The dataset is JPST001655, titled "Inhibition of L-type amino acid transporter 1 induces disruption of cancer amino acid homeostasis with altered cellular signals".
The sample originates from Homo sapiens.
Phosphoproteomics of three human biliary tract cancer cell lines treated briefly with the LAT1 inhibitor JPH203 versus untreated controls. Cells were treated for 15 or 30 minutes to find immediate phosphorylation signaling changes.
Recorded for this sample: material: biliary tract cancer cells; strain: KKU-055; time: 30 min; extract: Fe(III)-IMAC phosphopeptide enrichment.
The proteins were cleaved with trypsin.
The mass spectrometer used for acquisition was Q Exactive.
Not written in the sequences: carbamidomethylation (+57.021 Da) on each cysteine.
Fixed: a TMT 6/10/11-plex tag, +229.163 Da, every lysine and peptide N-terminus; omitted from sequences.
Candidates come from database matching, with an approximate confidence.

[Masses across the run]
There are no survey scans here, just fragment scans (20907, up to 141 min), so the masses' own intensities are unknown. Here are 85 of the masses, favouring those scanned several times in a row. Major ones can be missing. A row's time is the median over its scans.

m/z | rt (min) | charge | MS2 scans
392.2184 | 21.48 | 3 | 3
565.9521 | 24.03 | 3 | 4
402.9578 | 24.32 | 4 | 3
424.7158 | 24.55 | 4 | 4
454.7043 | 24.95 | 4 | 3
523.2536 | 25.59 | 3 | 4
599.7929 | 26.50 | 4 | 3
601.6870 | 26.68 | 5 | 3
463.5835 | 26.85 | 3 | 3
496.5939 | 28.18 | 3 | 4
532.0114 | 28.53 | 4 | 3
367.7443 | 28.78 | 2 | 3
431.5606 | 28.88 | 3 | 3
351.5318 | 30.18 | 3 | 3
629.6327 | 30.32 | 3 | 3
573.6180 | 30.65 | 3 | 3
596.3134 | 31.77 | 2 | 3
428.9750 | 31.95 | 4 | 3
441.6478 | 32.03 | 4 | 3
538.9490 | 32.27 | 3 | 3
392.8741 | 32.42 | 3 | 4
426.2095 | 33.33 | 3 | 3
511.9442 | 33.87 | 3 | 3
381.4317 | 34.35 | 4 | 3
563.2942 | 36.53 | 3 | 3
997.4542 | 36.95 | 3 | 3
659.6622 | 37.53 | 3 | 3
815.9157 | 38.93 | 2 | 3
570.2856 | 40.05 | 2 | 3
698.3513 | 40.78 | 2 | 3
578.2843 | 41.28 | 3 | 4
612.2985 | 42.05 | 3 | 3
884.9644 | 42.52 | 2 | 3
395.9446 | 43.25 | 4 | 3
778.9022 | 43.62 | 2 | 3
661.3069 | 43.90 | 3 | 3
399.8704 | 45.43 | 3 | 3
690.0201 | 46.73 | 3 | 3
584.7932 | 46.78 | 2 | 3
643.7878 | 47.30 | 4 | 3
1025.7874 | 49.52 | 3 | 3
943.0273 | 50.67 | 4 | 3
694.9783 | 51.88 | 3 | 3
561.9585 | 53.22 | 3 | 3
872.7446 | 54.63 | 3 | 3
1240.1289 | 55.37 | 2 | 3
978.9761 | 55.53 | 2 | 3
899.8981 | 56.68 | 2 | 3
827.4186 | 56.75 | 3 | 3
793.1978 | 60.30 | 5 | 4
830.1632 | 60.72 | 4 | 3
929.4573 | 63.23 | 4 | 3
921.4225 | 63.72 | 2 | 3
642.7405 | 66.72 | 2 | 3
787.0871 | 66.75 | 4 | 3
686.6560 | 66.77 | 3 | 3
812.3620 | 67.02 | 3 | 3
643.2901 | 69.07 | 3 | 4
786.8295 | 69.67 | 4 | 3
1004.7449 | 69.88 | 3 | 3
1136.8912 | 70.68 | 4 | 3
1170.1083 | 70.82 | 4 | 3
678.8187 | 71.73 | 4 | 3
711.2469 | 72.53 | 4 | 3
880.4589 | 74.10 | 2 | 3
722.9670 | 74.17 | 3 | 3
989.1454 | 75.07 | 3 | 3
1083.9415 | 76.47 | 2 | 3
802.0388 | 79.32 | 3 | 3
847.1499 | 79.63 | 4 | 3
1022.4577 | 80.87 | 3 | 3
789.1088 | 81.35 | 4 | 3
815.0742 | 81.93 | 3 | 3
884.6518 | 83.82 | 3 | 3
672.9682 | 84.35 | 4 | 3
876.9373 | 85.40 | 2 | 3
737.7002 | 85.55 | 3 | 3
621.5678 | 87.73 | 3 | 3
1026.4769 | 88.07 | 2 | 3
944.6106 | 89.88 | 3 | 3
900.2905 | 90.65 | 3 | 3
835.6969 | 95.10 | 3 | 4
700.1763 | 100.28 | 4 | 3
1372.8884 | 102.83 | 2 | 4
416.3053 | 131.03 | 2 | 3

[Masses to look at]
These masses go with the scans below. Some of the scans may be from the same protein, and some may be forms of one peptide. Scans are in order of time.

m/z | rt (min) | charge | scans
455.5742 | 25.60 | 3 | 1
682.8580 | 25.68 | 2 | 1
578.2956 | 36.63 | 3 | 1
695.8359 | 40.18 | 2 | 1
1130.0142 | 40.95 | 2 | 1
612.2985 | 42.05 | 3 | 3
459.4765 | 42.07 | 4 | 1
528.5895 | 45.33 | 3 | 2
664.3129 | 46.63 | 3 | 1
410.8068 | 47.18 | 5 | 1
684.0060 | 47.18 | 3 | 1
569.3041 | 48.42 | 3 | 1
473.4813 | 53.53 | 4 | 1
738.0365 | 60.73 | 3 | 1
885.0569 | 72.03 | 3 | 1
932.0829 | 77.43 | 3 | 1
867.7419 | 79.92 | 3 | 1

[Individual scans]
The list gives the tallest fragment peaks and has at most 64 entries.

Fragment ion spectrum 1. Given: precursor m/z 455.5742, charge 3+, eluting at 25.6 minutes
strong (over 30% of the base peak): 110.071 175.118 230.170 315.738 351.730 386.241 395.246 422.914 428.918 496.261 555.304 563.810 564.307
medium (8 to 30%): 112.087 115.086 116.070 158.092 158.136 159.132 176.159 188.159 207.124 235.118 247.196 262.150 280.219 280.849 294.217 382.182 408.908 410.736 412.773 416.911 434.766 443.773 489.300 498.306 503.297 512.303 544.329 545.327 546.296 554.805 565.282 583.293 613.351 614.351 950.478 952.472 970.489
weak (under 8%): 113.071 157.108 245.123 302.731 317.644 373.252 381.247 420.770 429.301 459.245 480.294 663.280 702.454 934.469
Identified fragments: 175.118 [y1 +R] | 262.150 [y2 +S] | 496.261 [y4 +PH] | 294.217 [b1++ +K] | 702.454 [b2 +D] | 351.730 [b2++] | 157.108 [y1-H2O] | 158.092 [y1-NH3] | 245.123 [y2-NH3] | 382.182 [y3-NH3] | 565.282 [y5-H3PO4] | 386.241 [b3-H3PO4++] | 434.766 [b4-H3PO4++] | 503.297 [b5-H3PO4++] | 422.914 [p-H3PO4+++] | 110.071 [imm(H)] | 112.087 [imm(R-NH3)] | 230.170 [intact tag]
Top candidate: KDS(+79.97)PHSR
Probability: 99%
Close rivals: nothing close
From: Periphilin-1 (PPHLN1, Q8NEY8)

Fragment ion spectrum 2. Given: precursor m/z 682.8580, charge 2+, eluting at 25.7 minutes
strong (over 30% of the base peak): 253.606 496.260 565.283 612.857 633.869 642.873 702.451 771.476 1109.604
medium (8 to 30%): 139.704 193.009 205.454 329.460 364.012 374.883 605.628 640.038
Identified fragments: 496.260 [y4] | 702.451 [b2 +KD] | 565.283 [y5-H3PO4] | 771.476 [b3-H3PO4] | 633.869 [p-H3PO4++]
Top candidate: KDS(+79.97)PHSR
Probability: 90%
Close rivals: nothing close
From: Periphilin-1 (PPHLN1, Q8NEY8)

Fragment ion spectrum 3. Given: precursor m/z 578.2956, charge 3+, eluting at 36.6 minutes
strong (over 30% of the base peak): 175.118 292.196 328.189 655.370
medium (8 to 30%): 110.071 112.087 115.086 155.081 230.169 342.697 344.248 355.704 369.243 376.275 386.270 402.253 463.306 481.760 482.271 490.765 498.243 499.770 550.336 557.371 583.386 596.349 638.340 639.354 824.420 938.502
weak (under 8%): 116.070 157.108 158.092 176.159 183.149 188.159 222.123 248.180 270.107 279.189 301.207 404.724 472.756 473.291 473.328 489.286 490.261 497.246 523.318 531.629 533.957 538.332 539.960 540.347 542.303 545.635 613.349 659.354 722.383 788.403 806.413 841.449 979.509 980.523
Identified fragments: 175.118 [y1 +R] | 386.270 [b1 +R] | 540.347 [b3 +PG] | 655.370 [b4 +D] | 328.189 [b4++] | 157.108 [y1-H2O] | 158.092 [y1-NH3] | 542.303 [y4-NH3] | 639.354 [y5-NH3] | 980.523 [y9-H3PO4] | 490.765 [y9-H3PO4++] | 523.318 [b3-NH3] | 638.340 [b4-NH3] | 979.509 [b8-H3PO4] | 490.261 [b8-H3PO4++] | 545.635 [p-H3PO4+++] | 155.081 [internal-PG] | 270.107 [internal-PGD] | 482.271 [internal-PLRD] | 112.087 [imm(R-NH3)] | 230.169 [intact tag]
Top candidate: RPGDPGST(+79.97)PLRDR
Probability: 70%
Close rivals: RPGDPGS(+79.97)TPLRDR - 25%
The site of the modification is ambiguous.
From: Nck-associated protein 5-like (NCKAP5L, Q9HCH0)

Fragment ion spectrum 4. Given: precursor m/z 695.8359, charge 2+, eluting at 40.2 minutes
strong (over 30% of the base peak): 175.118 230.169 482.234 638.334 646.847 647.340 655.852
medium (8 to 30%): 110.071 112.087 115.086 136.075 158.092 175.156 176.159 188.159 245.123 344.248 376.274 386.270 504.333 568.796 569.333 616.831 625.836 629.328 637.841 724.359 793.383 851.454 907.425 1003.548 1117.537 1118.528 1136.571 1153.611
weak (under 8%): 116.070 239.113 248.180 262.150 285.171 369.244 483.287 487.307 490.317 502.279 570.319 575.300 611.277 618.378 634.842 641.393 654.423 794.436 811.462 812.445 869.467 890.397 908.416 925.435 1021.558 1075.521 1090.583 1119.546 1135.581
Identified fragments: 175.118 [y1 +R] | 262.150 [y2 +S] | 482.234 [y4 +GY] | 611.277 [y5 +E] | 724.359 [y6 +L] | 386.270 [b1 +R] | 158.092 [y1-NH3] | 245.123 [y2-NH3] | 793.383 [y7-H3PO4] | 907.425 [y8-H3PO4] | 483.287 [b2-NH3] | 569.333 [b3-H3PO4] | 811.462 [b5-H3PO4] | 646.847 [p-H3PO4++] | 112.087 [imm(R-NH3)] | 136.075 [imm(Y)] | 230.169 [intact tag]
Top candidate: RNS(+79.97)LEGYSR
Probability: 99%
Close rivals: nothing close
From: Putative RNA-binding protein 15B (RBM15B, Q8NDT2)

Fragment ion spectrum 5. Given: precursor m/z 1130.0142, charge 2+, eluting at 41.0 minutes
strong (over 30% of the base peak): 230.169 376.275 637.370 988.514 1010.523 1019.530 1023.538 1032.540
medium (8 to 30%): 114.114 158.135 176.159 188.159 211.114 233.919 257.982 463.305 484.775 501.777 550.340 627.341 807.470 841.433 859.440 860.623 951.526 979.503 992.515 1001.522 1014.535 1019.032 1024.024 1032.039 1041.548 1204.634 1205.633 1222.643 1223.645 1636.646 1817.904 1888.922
Identified fragments: 376.275 [y1 +K] | 463.305 [y2 +S] | 550.340 [y3 +S] | 637.370 [y4 +S] | 807.470 [y6 +AV] | 951.526 [y8 +GS] | 1204.634 [y11-H3PO4] | 859.440 [b6-H3PO4] | 230.169 [intact tag] | 1205.633 [y11-H3PO4 13C]
Top candidate: TSRDTS(+79.97)PSS(+79.97)GSAVSSSK
Probability: 20%
Close rivals: TS(+79.97)RDTS(+79.97)PSSGSAVSSSK - 10%; TSRDT(+79.97)S(+79.97)PSSGSAVSSSK - 10%; T(+79.97)SRDTS(+79.97)PSSGSAVSSSK - 5%
The site of the modification is ambiguous.
From: Periphilin-1 (PPHLN1, Q8NEY8), if the peptide is right

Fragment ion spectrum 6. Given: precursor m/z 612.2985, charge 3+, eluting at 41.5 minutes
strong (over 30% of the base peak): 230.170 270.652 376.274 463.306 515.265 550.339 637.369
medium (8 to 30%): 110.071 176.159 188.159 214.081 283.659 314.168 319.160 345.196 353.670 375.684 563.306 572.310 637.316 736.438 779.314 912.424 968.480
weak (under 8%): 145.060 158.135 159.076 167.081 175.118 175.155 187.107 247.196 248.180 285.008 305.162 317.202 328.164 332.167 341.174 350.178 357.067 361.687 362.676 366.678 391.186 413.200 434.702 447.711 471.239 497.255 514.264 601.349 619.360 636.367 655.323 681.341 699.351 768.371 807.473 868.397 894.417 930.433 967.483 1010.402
Identified fragments: 376.274 [y1 +K] | 463.306 [y2 +S] | 550.339 [y3 +S] | 637.369 [y4 +S] | 736.438 [y5 +V] | 807.473 [y6 +A] | 345.196 [b1 +D] | 619.360 [y4-H2O] | 515.265 [b3-H3PO4] | 699.351 [b5-H3PO4] | 779.314 [b5-H2O] | 930.433 [b8-H3PO4] | 1010.402 [b8-H2O] | 317.202 [a1] | 145.060 [internal-SG] | 159.076 [internal-SA] | 187.107 [internal-VS] | 230.170 [intact tag]
Top candidate: DTS(+79.97)PSSGSAVSSSK
Probability: 85%
Close rivals: DT(+79.97)SPSSGSAVSSSK - 10%
The site of the modification is ambiguous.
From: Periphilin-1 (PPHLN1, Q8NEY8)

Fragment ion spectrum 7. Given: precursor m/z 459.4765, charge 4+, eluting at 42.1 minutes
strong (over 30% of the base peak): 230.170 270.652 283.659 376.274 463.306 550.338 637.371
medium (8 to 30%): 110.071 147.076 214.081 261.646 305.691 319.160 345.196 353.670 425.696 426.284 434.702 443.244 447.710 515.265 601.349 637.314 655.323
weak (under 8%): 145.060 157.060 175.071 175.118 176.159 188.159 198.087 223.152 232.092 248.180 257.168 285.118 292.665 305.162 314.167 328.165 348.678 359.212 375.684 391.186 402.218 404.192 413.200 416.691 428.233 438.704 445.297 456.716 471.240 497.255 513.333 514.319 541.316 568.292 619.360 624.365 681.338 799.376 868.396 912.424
Same neutral mass as scan 6, in a different charge state. The peaks in common include that scan's b1, y1, y2, y3 and y4.
Identified fragments: 376.274 [y1 +K] | 463.306 [y2 +S] | 550.338 [y3 +S] | 637.371 [y4 +S] | 345.196 [b1 +D] | 445.297 [y2-H2O] | 223.152 [y2-H2O++] | 619.360 [y4-H2O] | 428.233 [b2-H2O] | 515.265 [b3-H3PO4] | 214.081 [internal-SSG-H2O] | 232.092 [internal-SSG] | 230.170 [intact tag]
Top candidate: DTS(+79.97)PSSGSAVSSSK
Probability: 55%
Close rivals: DT(+79.97)SPSSGSAVSSSK - 20%
The site of the modification is ambiguous.
From: Periphilin-1 (PPHLN1, Q8NEY8), if the peptide is right

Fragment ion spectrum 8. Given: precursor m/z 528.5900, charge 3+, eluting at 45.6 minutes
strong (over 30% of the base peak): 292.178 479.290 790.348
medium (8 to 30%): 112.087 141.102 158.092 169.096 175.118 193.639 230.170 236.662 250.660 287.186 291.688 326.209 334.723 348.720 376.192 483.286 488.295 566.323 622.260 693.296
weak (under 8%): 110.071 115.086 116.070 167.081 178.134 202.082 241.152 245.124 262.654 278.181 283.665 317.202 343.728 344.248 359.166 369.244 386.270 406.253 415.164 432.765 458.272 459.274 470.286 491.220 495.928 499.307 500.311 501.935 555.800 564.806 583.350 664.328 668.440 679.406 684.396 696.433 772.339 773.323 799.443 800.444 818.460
Identified fragments: 175.118 [y1 +R] | 376.192 [y3 +NS] | 491.220 [y4 +D] | 622.260 [y5 +M] | 693.296 [y6 +A] | 790.348 [y7 +P] | 386.270 [b1 +R] | 193.639 [b1++] | 500.311 [b2 +N] | 250.660 [b2++] | 158.092 [y1-NH3] | 245.124 [y2-NH3] | 359.166 [y3-NH3] | 772.339 [y7-H2O] | 773.323 [y7-NH3] | 483.286 [b2-NH3] | 583.350 [b3-H3PO4] | 292.178 [b3-H3PO4++] | 696.433 [b4-H3PO4] | 348.720 [b4-H3PO4++] | 432.765 [b6-H3PO4++] | 555.800 [b8-H3PO4++] | 495.928 [p-H3PO4+++] | 141.102 [internal-PA-CO] | 169.096 [internal-PA] | 202.082 [internal-NS] | 415.164 [internal-PAMD] | 112.087 [imm(R-NH3)] | 230.170 [intact tag]
Top candidate: RNT(+79.97)LPAMDNSR
Probability: 99%
Close rivals: nothing close
From: GRB2-associated-binding protein 2 (GAB2, Q9UQC2)

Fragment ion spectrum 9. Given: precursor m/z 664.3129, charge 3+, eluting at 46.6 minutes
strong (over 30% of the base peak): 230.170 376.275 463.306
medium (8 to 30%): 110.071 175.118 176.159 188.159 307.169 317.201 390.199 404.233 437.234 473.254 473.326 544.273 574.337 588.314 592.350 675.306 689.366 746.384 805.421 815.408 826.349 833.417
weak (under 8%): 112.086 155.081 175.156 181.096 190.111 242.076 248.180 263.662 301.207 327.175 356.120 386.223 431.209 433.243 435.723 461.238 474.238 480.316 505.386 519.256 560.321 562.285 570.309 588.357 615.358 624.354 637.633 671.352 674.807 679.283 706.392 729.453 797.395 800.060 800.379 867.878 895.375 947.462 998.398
Identified fragments: 376.275 [y1 +K] | 463.306 [y2 +S] | 592.350 [y3 +E] | 706.392 [y4 +N] | 317.201 [b1 +S] | 404.233 [b2 +S] | 588.314 [b4 +PS] | 689.366 [b5 +T] | 746.384 [b6 +G] | 833.417 [b7 +S] | 574.337 [y3-H2O] | 947.462 [y7-H3PO4] | 474.238 [y7-H3PO4++] | 386.223 [b2-H2O] | 570.309 [b4-H2O] | 671.352 [b5-H2O] | 815.408 [b7-H2O] | 560.321 [a4] | 805.421 [a7] | 230.170 [intact tag]
Top candidate: SSPSTGSLDS(+79.97)GNESK
Probability: 90%
Close rivals: nothing close
From: Arf-GAP with coiled-coil, ANK repeat and PH domain-containing protein 2 (ACAP2, Q15057)

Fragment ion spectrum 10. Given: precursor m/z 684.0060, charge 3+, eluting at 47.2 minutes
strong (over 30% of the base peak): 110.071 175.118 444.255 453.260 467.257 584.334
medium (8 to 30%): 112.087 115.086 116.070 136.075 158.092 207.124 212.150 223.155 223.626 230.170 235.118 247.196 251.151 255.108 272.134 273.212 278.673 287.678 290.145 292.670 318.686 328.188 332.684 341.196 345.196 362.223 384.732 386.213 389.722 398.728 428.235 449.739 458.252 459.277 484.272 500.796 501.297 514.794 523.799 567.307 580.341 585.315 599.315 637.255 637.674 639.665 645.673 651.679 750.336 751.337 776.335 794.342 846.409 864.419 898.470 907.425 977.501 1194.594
Identified fragments: 175.118 [y1 +R] | 290.145 [y2 +D] | 223.626 [y3++ +R] | 345.196 [b1 +D] | 501.297 [b2 +R] | 251.151 [b2++] | 158.092 [y1-NH3] | 272.134 [y2-H2O] | 428.235 [y3-H2O] | 794.342 [y6-NH3] | 907.425 [y7-NH3] | 484.272 [b2-NH3] | 584.334 [b3-H3PO4] | 292.670 [b3-H3PO4++] | 341.196 [b4-H3PO4++] | 389.722 [b5-H3PO4++] | 458.252 [b6-H3PO4++] | 514.794 [b7-H3PO4++] | 207.124 [internal-PH-CO] | 235.118 [internal-PH] | 110.071 [imm(H)] | 112.087 [imm(R-NH3)] | 136.075 [imm(Y)] | 230.170 [intact tag]
Top candidate: DRT(+79.97)PPHLLYSDRDR
Probability: 95%
Close rivals: nothing close
From: Putative RNA-binding protein 15B (RBM15B, Q8NDT2)

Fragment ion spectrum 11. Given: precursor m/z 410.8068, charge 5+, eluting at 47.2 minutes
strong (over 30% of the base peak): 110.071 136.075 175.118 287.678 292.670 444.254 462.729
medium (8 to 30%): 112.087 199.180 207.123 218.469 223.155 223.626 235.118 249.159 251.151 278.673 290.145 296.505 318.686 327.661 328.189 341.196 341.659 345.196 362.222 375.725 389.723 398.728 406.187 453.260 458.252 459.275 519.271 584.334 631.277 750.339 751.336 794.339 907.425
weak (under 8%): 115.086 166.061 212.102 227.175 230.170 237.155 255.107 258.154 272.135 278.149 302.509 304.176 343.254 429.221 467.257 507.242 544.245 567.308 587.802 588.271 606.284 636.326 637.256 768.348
The same neutral mass as scan 10, at another charge and at about the same time. Recurring here: scan 10's b1, b2++, y1, y2 and y3++.
Identified fragments: 175.118 [y1 +R] | 290.145 [y2 +D] | 223.626 [y3++ +R] | 406.187 [y6++ +YSD] | 462.729 [y7++ +L] | 519.271 [y8++ +L] | 587.802 [y9++ +H] | 636.326 [y10++ +P] | 345.196 [b1 +D] | 251.151 [b2++ +R] | 341.659 [b3++ +T(+79.97)] | 507.242 [b6++ +PPH] | 272.135 [y2-H2O] | 429.221 [y3-NH3] | 544.245 [y4-NH3] | 631.277 [y5-NH3] | 794.339 [y6-NH3] | 907.425 [y7-NH3] | 584.334 [b3-H3PO4] | 292.670 [b3-H3PO4++] | 341.196 [b4-H3PO4++] | 389.723 [b5-H3PO4++] | 458.252 [b6-H3PO4++] | 199.180 [internal-LL-CO] | 207.123 [internal-PH-CO] | 227.175 [internal-LL] | 235.118 [internal-PH] | 110.071 [imm(H)] | 112.087 [imm(R-NH3)] | 136.075 [imm(Y)] | 230.170 [intact tag]
Top candidate: DRT(+79.97)PPHLLYSDRDR
Probability: 99%
Close rivals: nothing close
From: Putative RNA-binding protein 15B (RBM15B, Q8NDT2)

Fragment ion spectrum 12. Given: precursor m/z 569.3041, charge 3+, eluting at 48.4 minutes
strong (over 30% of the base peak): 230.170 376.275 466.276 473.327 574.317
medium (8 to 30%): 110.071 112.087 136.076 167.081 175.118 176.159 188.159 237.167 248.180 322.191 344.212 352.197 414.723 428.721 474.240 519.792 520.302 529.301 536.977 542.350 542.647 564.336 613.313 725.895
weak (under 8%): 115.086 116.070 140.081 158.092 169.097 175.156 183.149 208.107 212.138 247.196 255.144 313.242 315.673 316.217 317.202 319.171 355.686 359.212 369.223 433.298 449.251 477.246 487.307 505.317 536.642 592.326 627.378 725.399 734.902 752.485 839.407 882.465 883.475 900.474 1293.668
Identified fragments: 376.275 [y1 +K] | 473.327 [y2 +P] | 237.167 [y2++] | 359.212 [b1 +E] | 474.240 [b2 +D] | 315.673 [b3++ +R] | 428.721 [b5++ +PE] | 477.246 [b6++ +P] | 542.350 [y3-H3PO4] | 752.485 [y5-H3PO4] | 613.313 [b3-NH3] | 355.686 [b4-NH3++] | 839.407 [b5-NH3] | 536.642 [p-H3PO4+++] | 112.087 [imm(R-NH3)] | 230.170 [intact tag]
Top candidate: EDRPEPLS(+79.97)PK
Probability: 99%
Close rivals: nothing close
From: Opioid growth factor receptor (OGFR, Q9NZT2)

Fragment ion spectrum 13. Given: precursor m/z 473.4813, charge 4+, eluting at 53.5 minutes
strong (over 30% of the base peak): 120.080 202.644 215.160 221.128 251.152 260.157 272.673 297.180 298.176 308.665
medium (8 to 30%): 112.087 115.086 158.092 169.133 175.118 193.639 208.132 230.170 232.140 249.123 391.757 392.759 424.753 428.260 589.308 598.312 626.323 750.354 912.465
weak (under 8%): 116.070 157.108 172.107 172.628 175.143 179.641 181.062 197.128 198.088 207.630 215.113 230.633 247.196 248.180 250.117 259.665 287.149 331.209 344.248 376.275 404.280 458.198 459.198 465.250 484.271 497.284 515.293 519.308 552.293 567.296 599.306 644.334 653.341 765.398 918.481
Identified fragments: 175.118 [y1 +R] | 232.140 [y2 +G] | 331.209 [y3 +V] | 428.260 [y4 +P] | 515.293 [y5 +S] | 644.334 [y6 +E] | 193.639 [b1++ +R] | 251.152 [b2++ +D] | 308.665 [b3++ +N(+0.98)] | 157.108 [y1-H2O] | 158.092 [y1-NH3] | 215.113 [y2-NH3] | 497.284 [y5-H2O] | 626.323 [y6-H2O] | 465.250 [y8-H2O++] | 589.308 [y10-H3PO4++] | 484.271 [b2-NH3] | 598.312 [b3-H2O] | 112.087 [imm(R-NH3)] | 120.080 [imm(F)] | 230.170 [intact tag]
Top candidate: RDN(+0.98)T(+79.97)FFRESPVGR
Probability: 85%
Close rivals: nothing close
From: Periphilin-1 (PPHLN1, Q8NEY8)

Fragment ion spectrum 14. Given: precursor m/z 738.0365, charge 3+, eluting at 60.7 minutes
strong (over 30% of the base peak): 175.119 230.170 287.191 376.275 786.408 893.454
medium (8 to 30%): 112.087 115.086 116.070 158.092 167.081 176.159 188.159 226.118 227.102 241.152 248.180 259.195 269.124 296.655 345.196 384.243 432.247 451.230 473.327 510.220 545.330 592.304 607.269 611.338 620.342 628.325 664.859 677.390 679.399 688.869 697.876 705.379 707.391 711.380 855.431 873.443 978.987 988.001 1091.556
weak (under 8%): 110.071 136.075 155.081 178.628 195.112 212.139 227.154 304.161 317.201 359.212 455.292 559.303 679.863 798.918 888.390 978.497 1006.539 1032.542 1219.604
Identified fragments: 175.119 [y1 +R] | 304.161 [y2 +E] | 786.408 [y7] | 287.191 [b1 +G] | 384.243 [b2 +P] | 707.391 [b5 +PPE] | 893.454 [b7 +AD] | 1006.539 [b8 +L] | 158.092 [y1-NH3] | 855.431 [y8-H3PO4] | 611.338 [y11-H3PO4++] | 664.859 [b11-H3PO4++] | 798.918 [b14-H3PO4++] | 259.195 [a1] | 679.399 [a5] | 705.379 [p-H3PO4+++] | 269.124 [internal-PGN] | 510.220 [internal-PPEAD] | 607.269 [internal-PPPEAD] | 112.087 [imm(R-NH3)] | 230.170 [intact tag]
Top candidate: GPPPEADLPRS(+79.97)PGNLTER
Probability: 99%
Close rivals: nothing close
From: Sharpin (SHARPIN, Q9H0F6)

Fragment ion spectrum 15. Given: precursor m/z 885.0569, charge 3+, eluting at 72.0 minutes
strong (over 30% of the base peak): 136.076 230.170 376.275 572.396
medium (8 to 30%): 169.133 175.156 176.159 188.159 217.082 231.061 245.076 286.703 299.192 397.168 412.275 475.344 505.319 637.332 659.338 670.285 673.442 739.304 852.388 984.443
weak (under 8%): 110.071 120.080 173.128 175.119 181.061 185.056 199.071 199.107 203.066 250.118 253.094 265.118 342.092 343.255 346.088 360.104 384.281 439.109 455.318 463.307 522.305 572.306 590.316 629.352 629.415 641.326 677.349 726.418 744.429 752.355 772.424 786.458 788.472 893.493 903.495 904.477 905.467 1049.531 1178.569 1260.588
Identified fragments: 376.275 [y1 +K] | 475.344 [y2 +V] | 572.396 [y3 +P] | 286.703 [y3++] | 673.442 [y4 +T] | 788.472 [y5 +D] | 903.495 [y6 +D] | 397.168 [b1 +S(+79.97)] | 670.285 [b3 +LC] | 984.443 [b6 +SLN] | 412.275 [b2-H3PO4] | 572.306 [b3-H3PO4] | 659.338 [b4-H3PO4] | 739.304 [b4-H2O] | 772.424 [b5-H3PO4] | 1049.531 [b7-H3PO4] | 1178.569 [b8-H3PO4] | 199.071 [internal-DT-H2O] | 199.107 [internal-TP] | 203.066 [internal-DD-CO] | 217.082 [internal-DT] | 231.061 [internal-DD] | 245.076 [internal-ED] | 342.092 [internal-EDD-H2O] | 346.088 [internal-DDD] | 360.104 [internal-EDD] | 136.076 [imm(Y)] | 230.170 [intact tag]
Top candidate: S(+79.97)LCSLNYEDDDEDDTPVK
Probability: 99%
Close rivals: nothing close
From: Protein FAM53A (FAM53A, Q6NSI3)

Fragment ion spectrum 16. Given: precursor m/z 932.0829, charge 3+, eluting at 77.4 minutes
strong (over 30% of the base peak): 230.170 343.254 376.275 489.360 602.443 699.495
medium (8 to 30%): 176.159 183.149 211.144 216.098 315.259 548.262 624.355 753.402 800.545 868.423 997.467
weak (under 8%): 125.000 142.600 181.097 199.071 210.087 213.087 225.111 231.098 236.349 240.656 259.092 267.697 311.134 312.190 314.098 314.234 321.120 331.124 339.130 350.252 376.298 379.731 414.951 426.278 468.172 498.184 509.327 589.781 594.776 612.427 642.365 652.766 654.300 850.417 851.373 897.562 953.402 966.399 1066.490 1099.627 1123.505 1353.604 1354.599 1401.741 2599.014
Identified fragments: 376.275 [y1 +K] | 489.360 [y2 +L] | 602.443 [y3 +L] | 699.495 [y4 +P] | 350.252 [y4++] | 800.545 [y5 +T] | 343.254 [b1 +L] | 851.373 [b5] | 966.399 [b6 +D] | 897.562 [y6-NH3] | 1099.627 [y8-NH3] | 509.327 [b3-H3PO4] | 624.355 [b4-H3PO4] | 753.402 [b5-H3PO4] | 868.423 [b6-H3PO4] | 997.467 [b7-H3PO4] | 315.259 [a1] | 183.149 [internal-PL-CO] | 211.144 [internal-PL] | 213.087 [internal-TE-H2O] | 216.098 [internal-NT] | 231.098 [internal-TE] | 259.092 [internal-EE] | 312.190 [internal-TPL] | 331.124 [internal-DNT] | 230.170 [intact tag]
Top candidate: LPS(+79.97)DEDES(+79.97)GTEESDNTPLLK
Probability: 40%
Close rivals: LPS(+79.97)DEDESGTEES(+79.97)DNTPLLK - 35%; LPS(+79.97)DEDESGT(+79.97)EESDNTPLLK - 25%
The site of the modification is ambiguous.
From: Kinase D-interacting substrate of 220 kDa (KIDINS220, Q9ULH0)

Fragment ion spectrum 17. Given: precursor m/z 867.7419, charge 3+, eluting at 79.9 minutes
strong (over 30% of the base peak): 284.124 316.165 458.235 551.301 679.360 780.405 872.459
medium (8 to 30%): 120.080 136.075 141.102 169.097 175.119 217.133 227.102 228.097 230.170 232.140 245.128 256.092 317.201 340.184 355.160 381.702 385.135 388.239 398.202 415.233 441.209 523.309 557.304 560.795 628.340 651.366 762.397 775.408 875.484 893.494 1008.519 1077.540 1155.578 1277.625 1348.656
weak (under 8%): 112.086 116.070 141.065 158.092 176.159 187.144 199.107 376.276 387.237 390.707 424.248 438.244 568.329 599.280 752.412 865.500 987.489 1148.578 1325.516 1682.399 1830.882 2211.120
Identified fragments: 175.119 [y1 +R] | 232.140 [y2 +G] | 458.235 [y4 +PE] | 557.304 [y5 +V] | 628.340 [y6 +A] | 775.408 [y7 +F] | 872.459 [y8 +P] | 987.489 [y9 +D] | 1155.578 [y11 +PA] | 317.201 [b1 +S] | 388.239 [b2 +A] | 551.301 [b3 +Y] | 679.360 [b4 +Q] | 780.405 [b5 +T] | 893.494 [b6 +I] | 1008.519 [b7 +D] | 158.092 [y1-NH3] | 441.209 [y4-NH3] | 762.397 [b5-H2O] | 875.484 [b6-H2O] | 1077.540 [b8-H3PO4] | 1148.578 [b9-H3PO4] | 1277.625 [b10-H3PO4] | 1348.656 [b11-H3PO4] | 523.309 [a3] | 651.366 [a4] | 752.412 [a5] | 865.500 [a6] | 141.102 [internal-AP-CO] | 169.097 [internal-AP] | 199.107 [internal-PE-CO] | 217.133 [internal-PF-CO] | 227.102 [internal-PE] | 245.128 [internal-PF] | 284.124 [internal-PAD] | 316.165 [internal-PFA] | 355.160 [internal-APAD] | 415.233 [internal-PFAV] | 599.280 [internal-PADPFA] | 112.086 [imm(R-NH3)] | 120.080 [imm(F)] | 136.075 [imm(Y)] | 230.170 [intact tag]
Top candidate: SAYQTIDS(+79.97)AEAPADPFAVPEGR
Probability: 99%
Close rivals: nothing close
From: Type-1 angiotensin II receptor-associated protein (AGTRAP, Q6RW13)

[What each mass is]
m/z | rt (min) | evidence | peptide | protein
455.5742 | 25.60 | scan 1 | KDS(+79.97)PHSR | PPHLN1
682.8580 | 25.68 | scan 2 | KDS(+79.97)PHSR | PPHLN1
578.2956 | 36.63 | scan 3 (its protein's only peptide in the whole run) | RPGDPGST(+79.97)PLRDR (site uncertain) | NCKAP5L (rests on one peptide)
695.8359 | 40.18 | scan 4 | RNS(+79.97)LEGYSR | RBM15B
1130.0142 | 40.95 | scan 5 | TSRDTS(+79.97)PSS(+79.97)GSAVSSSK (only a guess) | PPHLN1, if the peptide is right
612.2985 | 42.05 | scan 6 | DTS(+79.97)PSSGSAVSSSK (site uncertain) | PPHLN1
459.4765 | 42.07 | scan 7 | DTS(+79.97)PSSGSAVSSSK (uncertain) | PPHLN1, if the peptide is right
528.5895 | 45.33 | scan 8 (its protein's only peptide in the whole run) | RNT(+79.97)LPAMDNSR | GAB2 (rests on one peptide)
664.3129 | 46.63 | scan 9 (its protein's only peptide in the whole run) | SSPSTGSLDS(+79.97)GNESK | ACAP2 (rests on one peptide)
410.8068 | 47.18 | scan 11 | DRT(+79.97)PPHLLYSDRDR | RBM15B
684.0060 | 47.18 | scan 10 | DRT(+79.97)PPHLLYSDRDR | RBM15B
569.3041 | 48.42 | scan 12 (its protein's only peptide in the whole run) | EDRPEPLS(+79.97)PK | OGFR (rests on one peptide)
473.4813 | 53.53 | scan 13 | RDN(+0.98)T(+79.97)FFRESPVGR | PPHLN1
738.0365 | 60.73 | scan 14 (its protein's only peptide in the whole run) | GPPPEADLPRS(+79.97)PGNLTER | SHARPIN (rests on one peptide)
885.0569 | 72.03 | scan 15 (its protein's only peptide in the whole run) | S(+79.97)LCSLNYEDDDEDDTPVK | FAM53A (rests on one peptide)
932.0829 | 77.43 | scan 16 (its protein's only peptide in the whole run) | LPS(+79.97)DEDES(+79.97)GTEESDNTPLLK (site uncertain) | KIDINS220 (rests on one peptide)
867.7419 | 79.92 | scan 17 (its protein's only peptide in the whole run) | SAYQTIDS(+79.97)AEAPADPFAVPEGR | AGTRAP (rests on one peptide)

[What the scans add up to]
- Scans 1, 2, 6 and 13: 3 peptides of Periphilin-1 (PPHLN1, Q8NEY8). These scans cover residues 125-144 and 203-216 of its 458 residues. Scans 5 and 7 may belong here too.
- Scans 4, 10 and 11: 2 peptides of Putative RNA-binding protein 15B (RBM15B, Q8NDT2). These scans cover residues 530-543 and 560-568 of its 890 residues.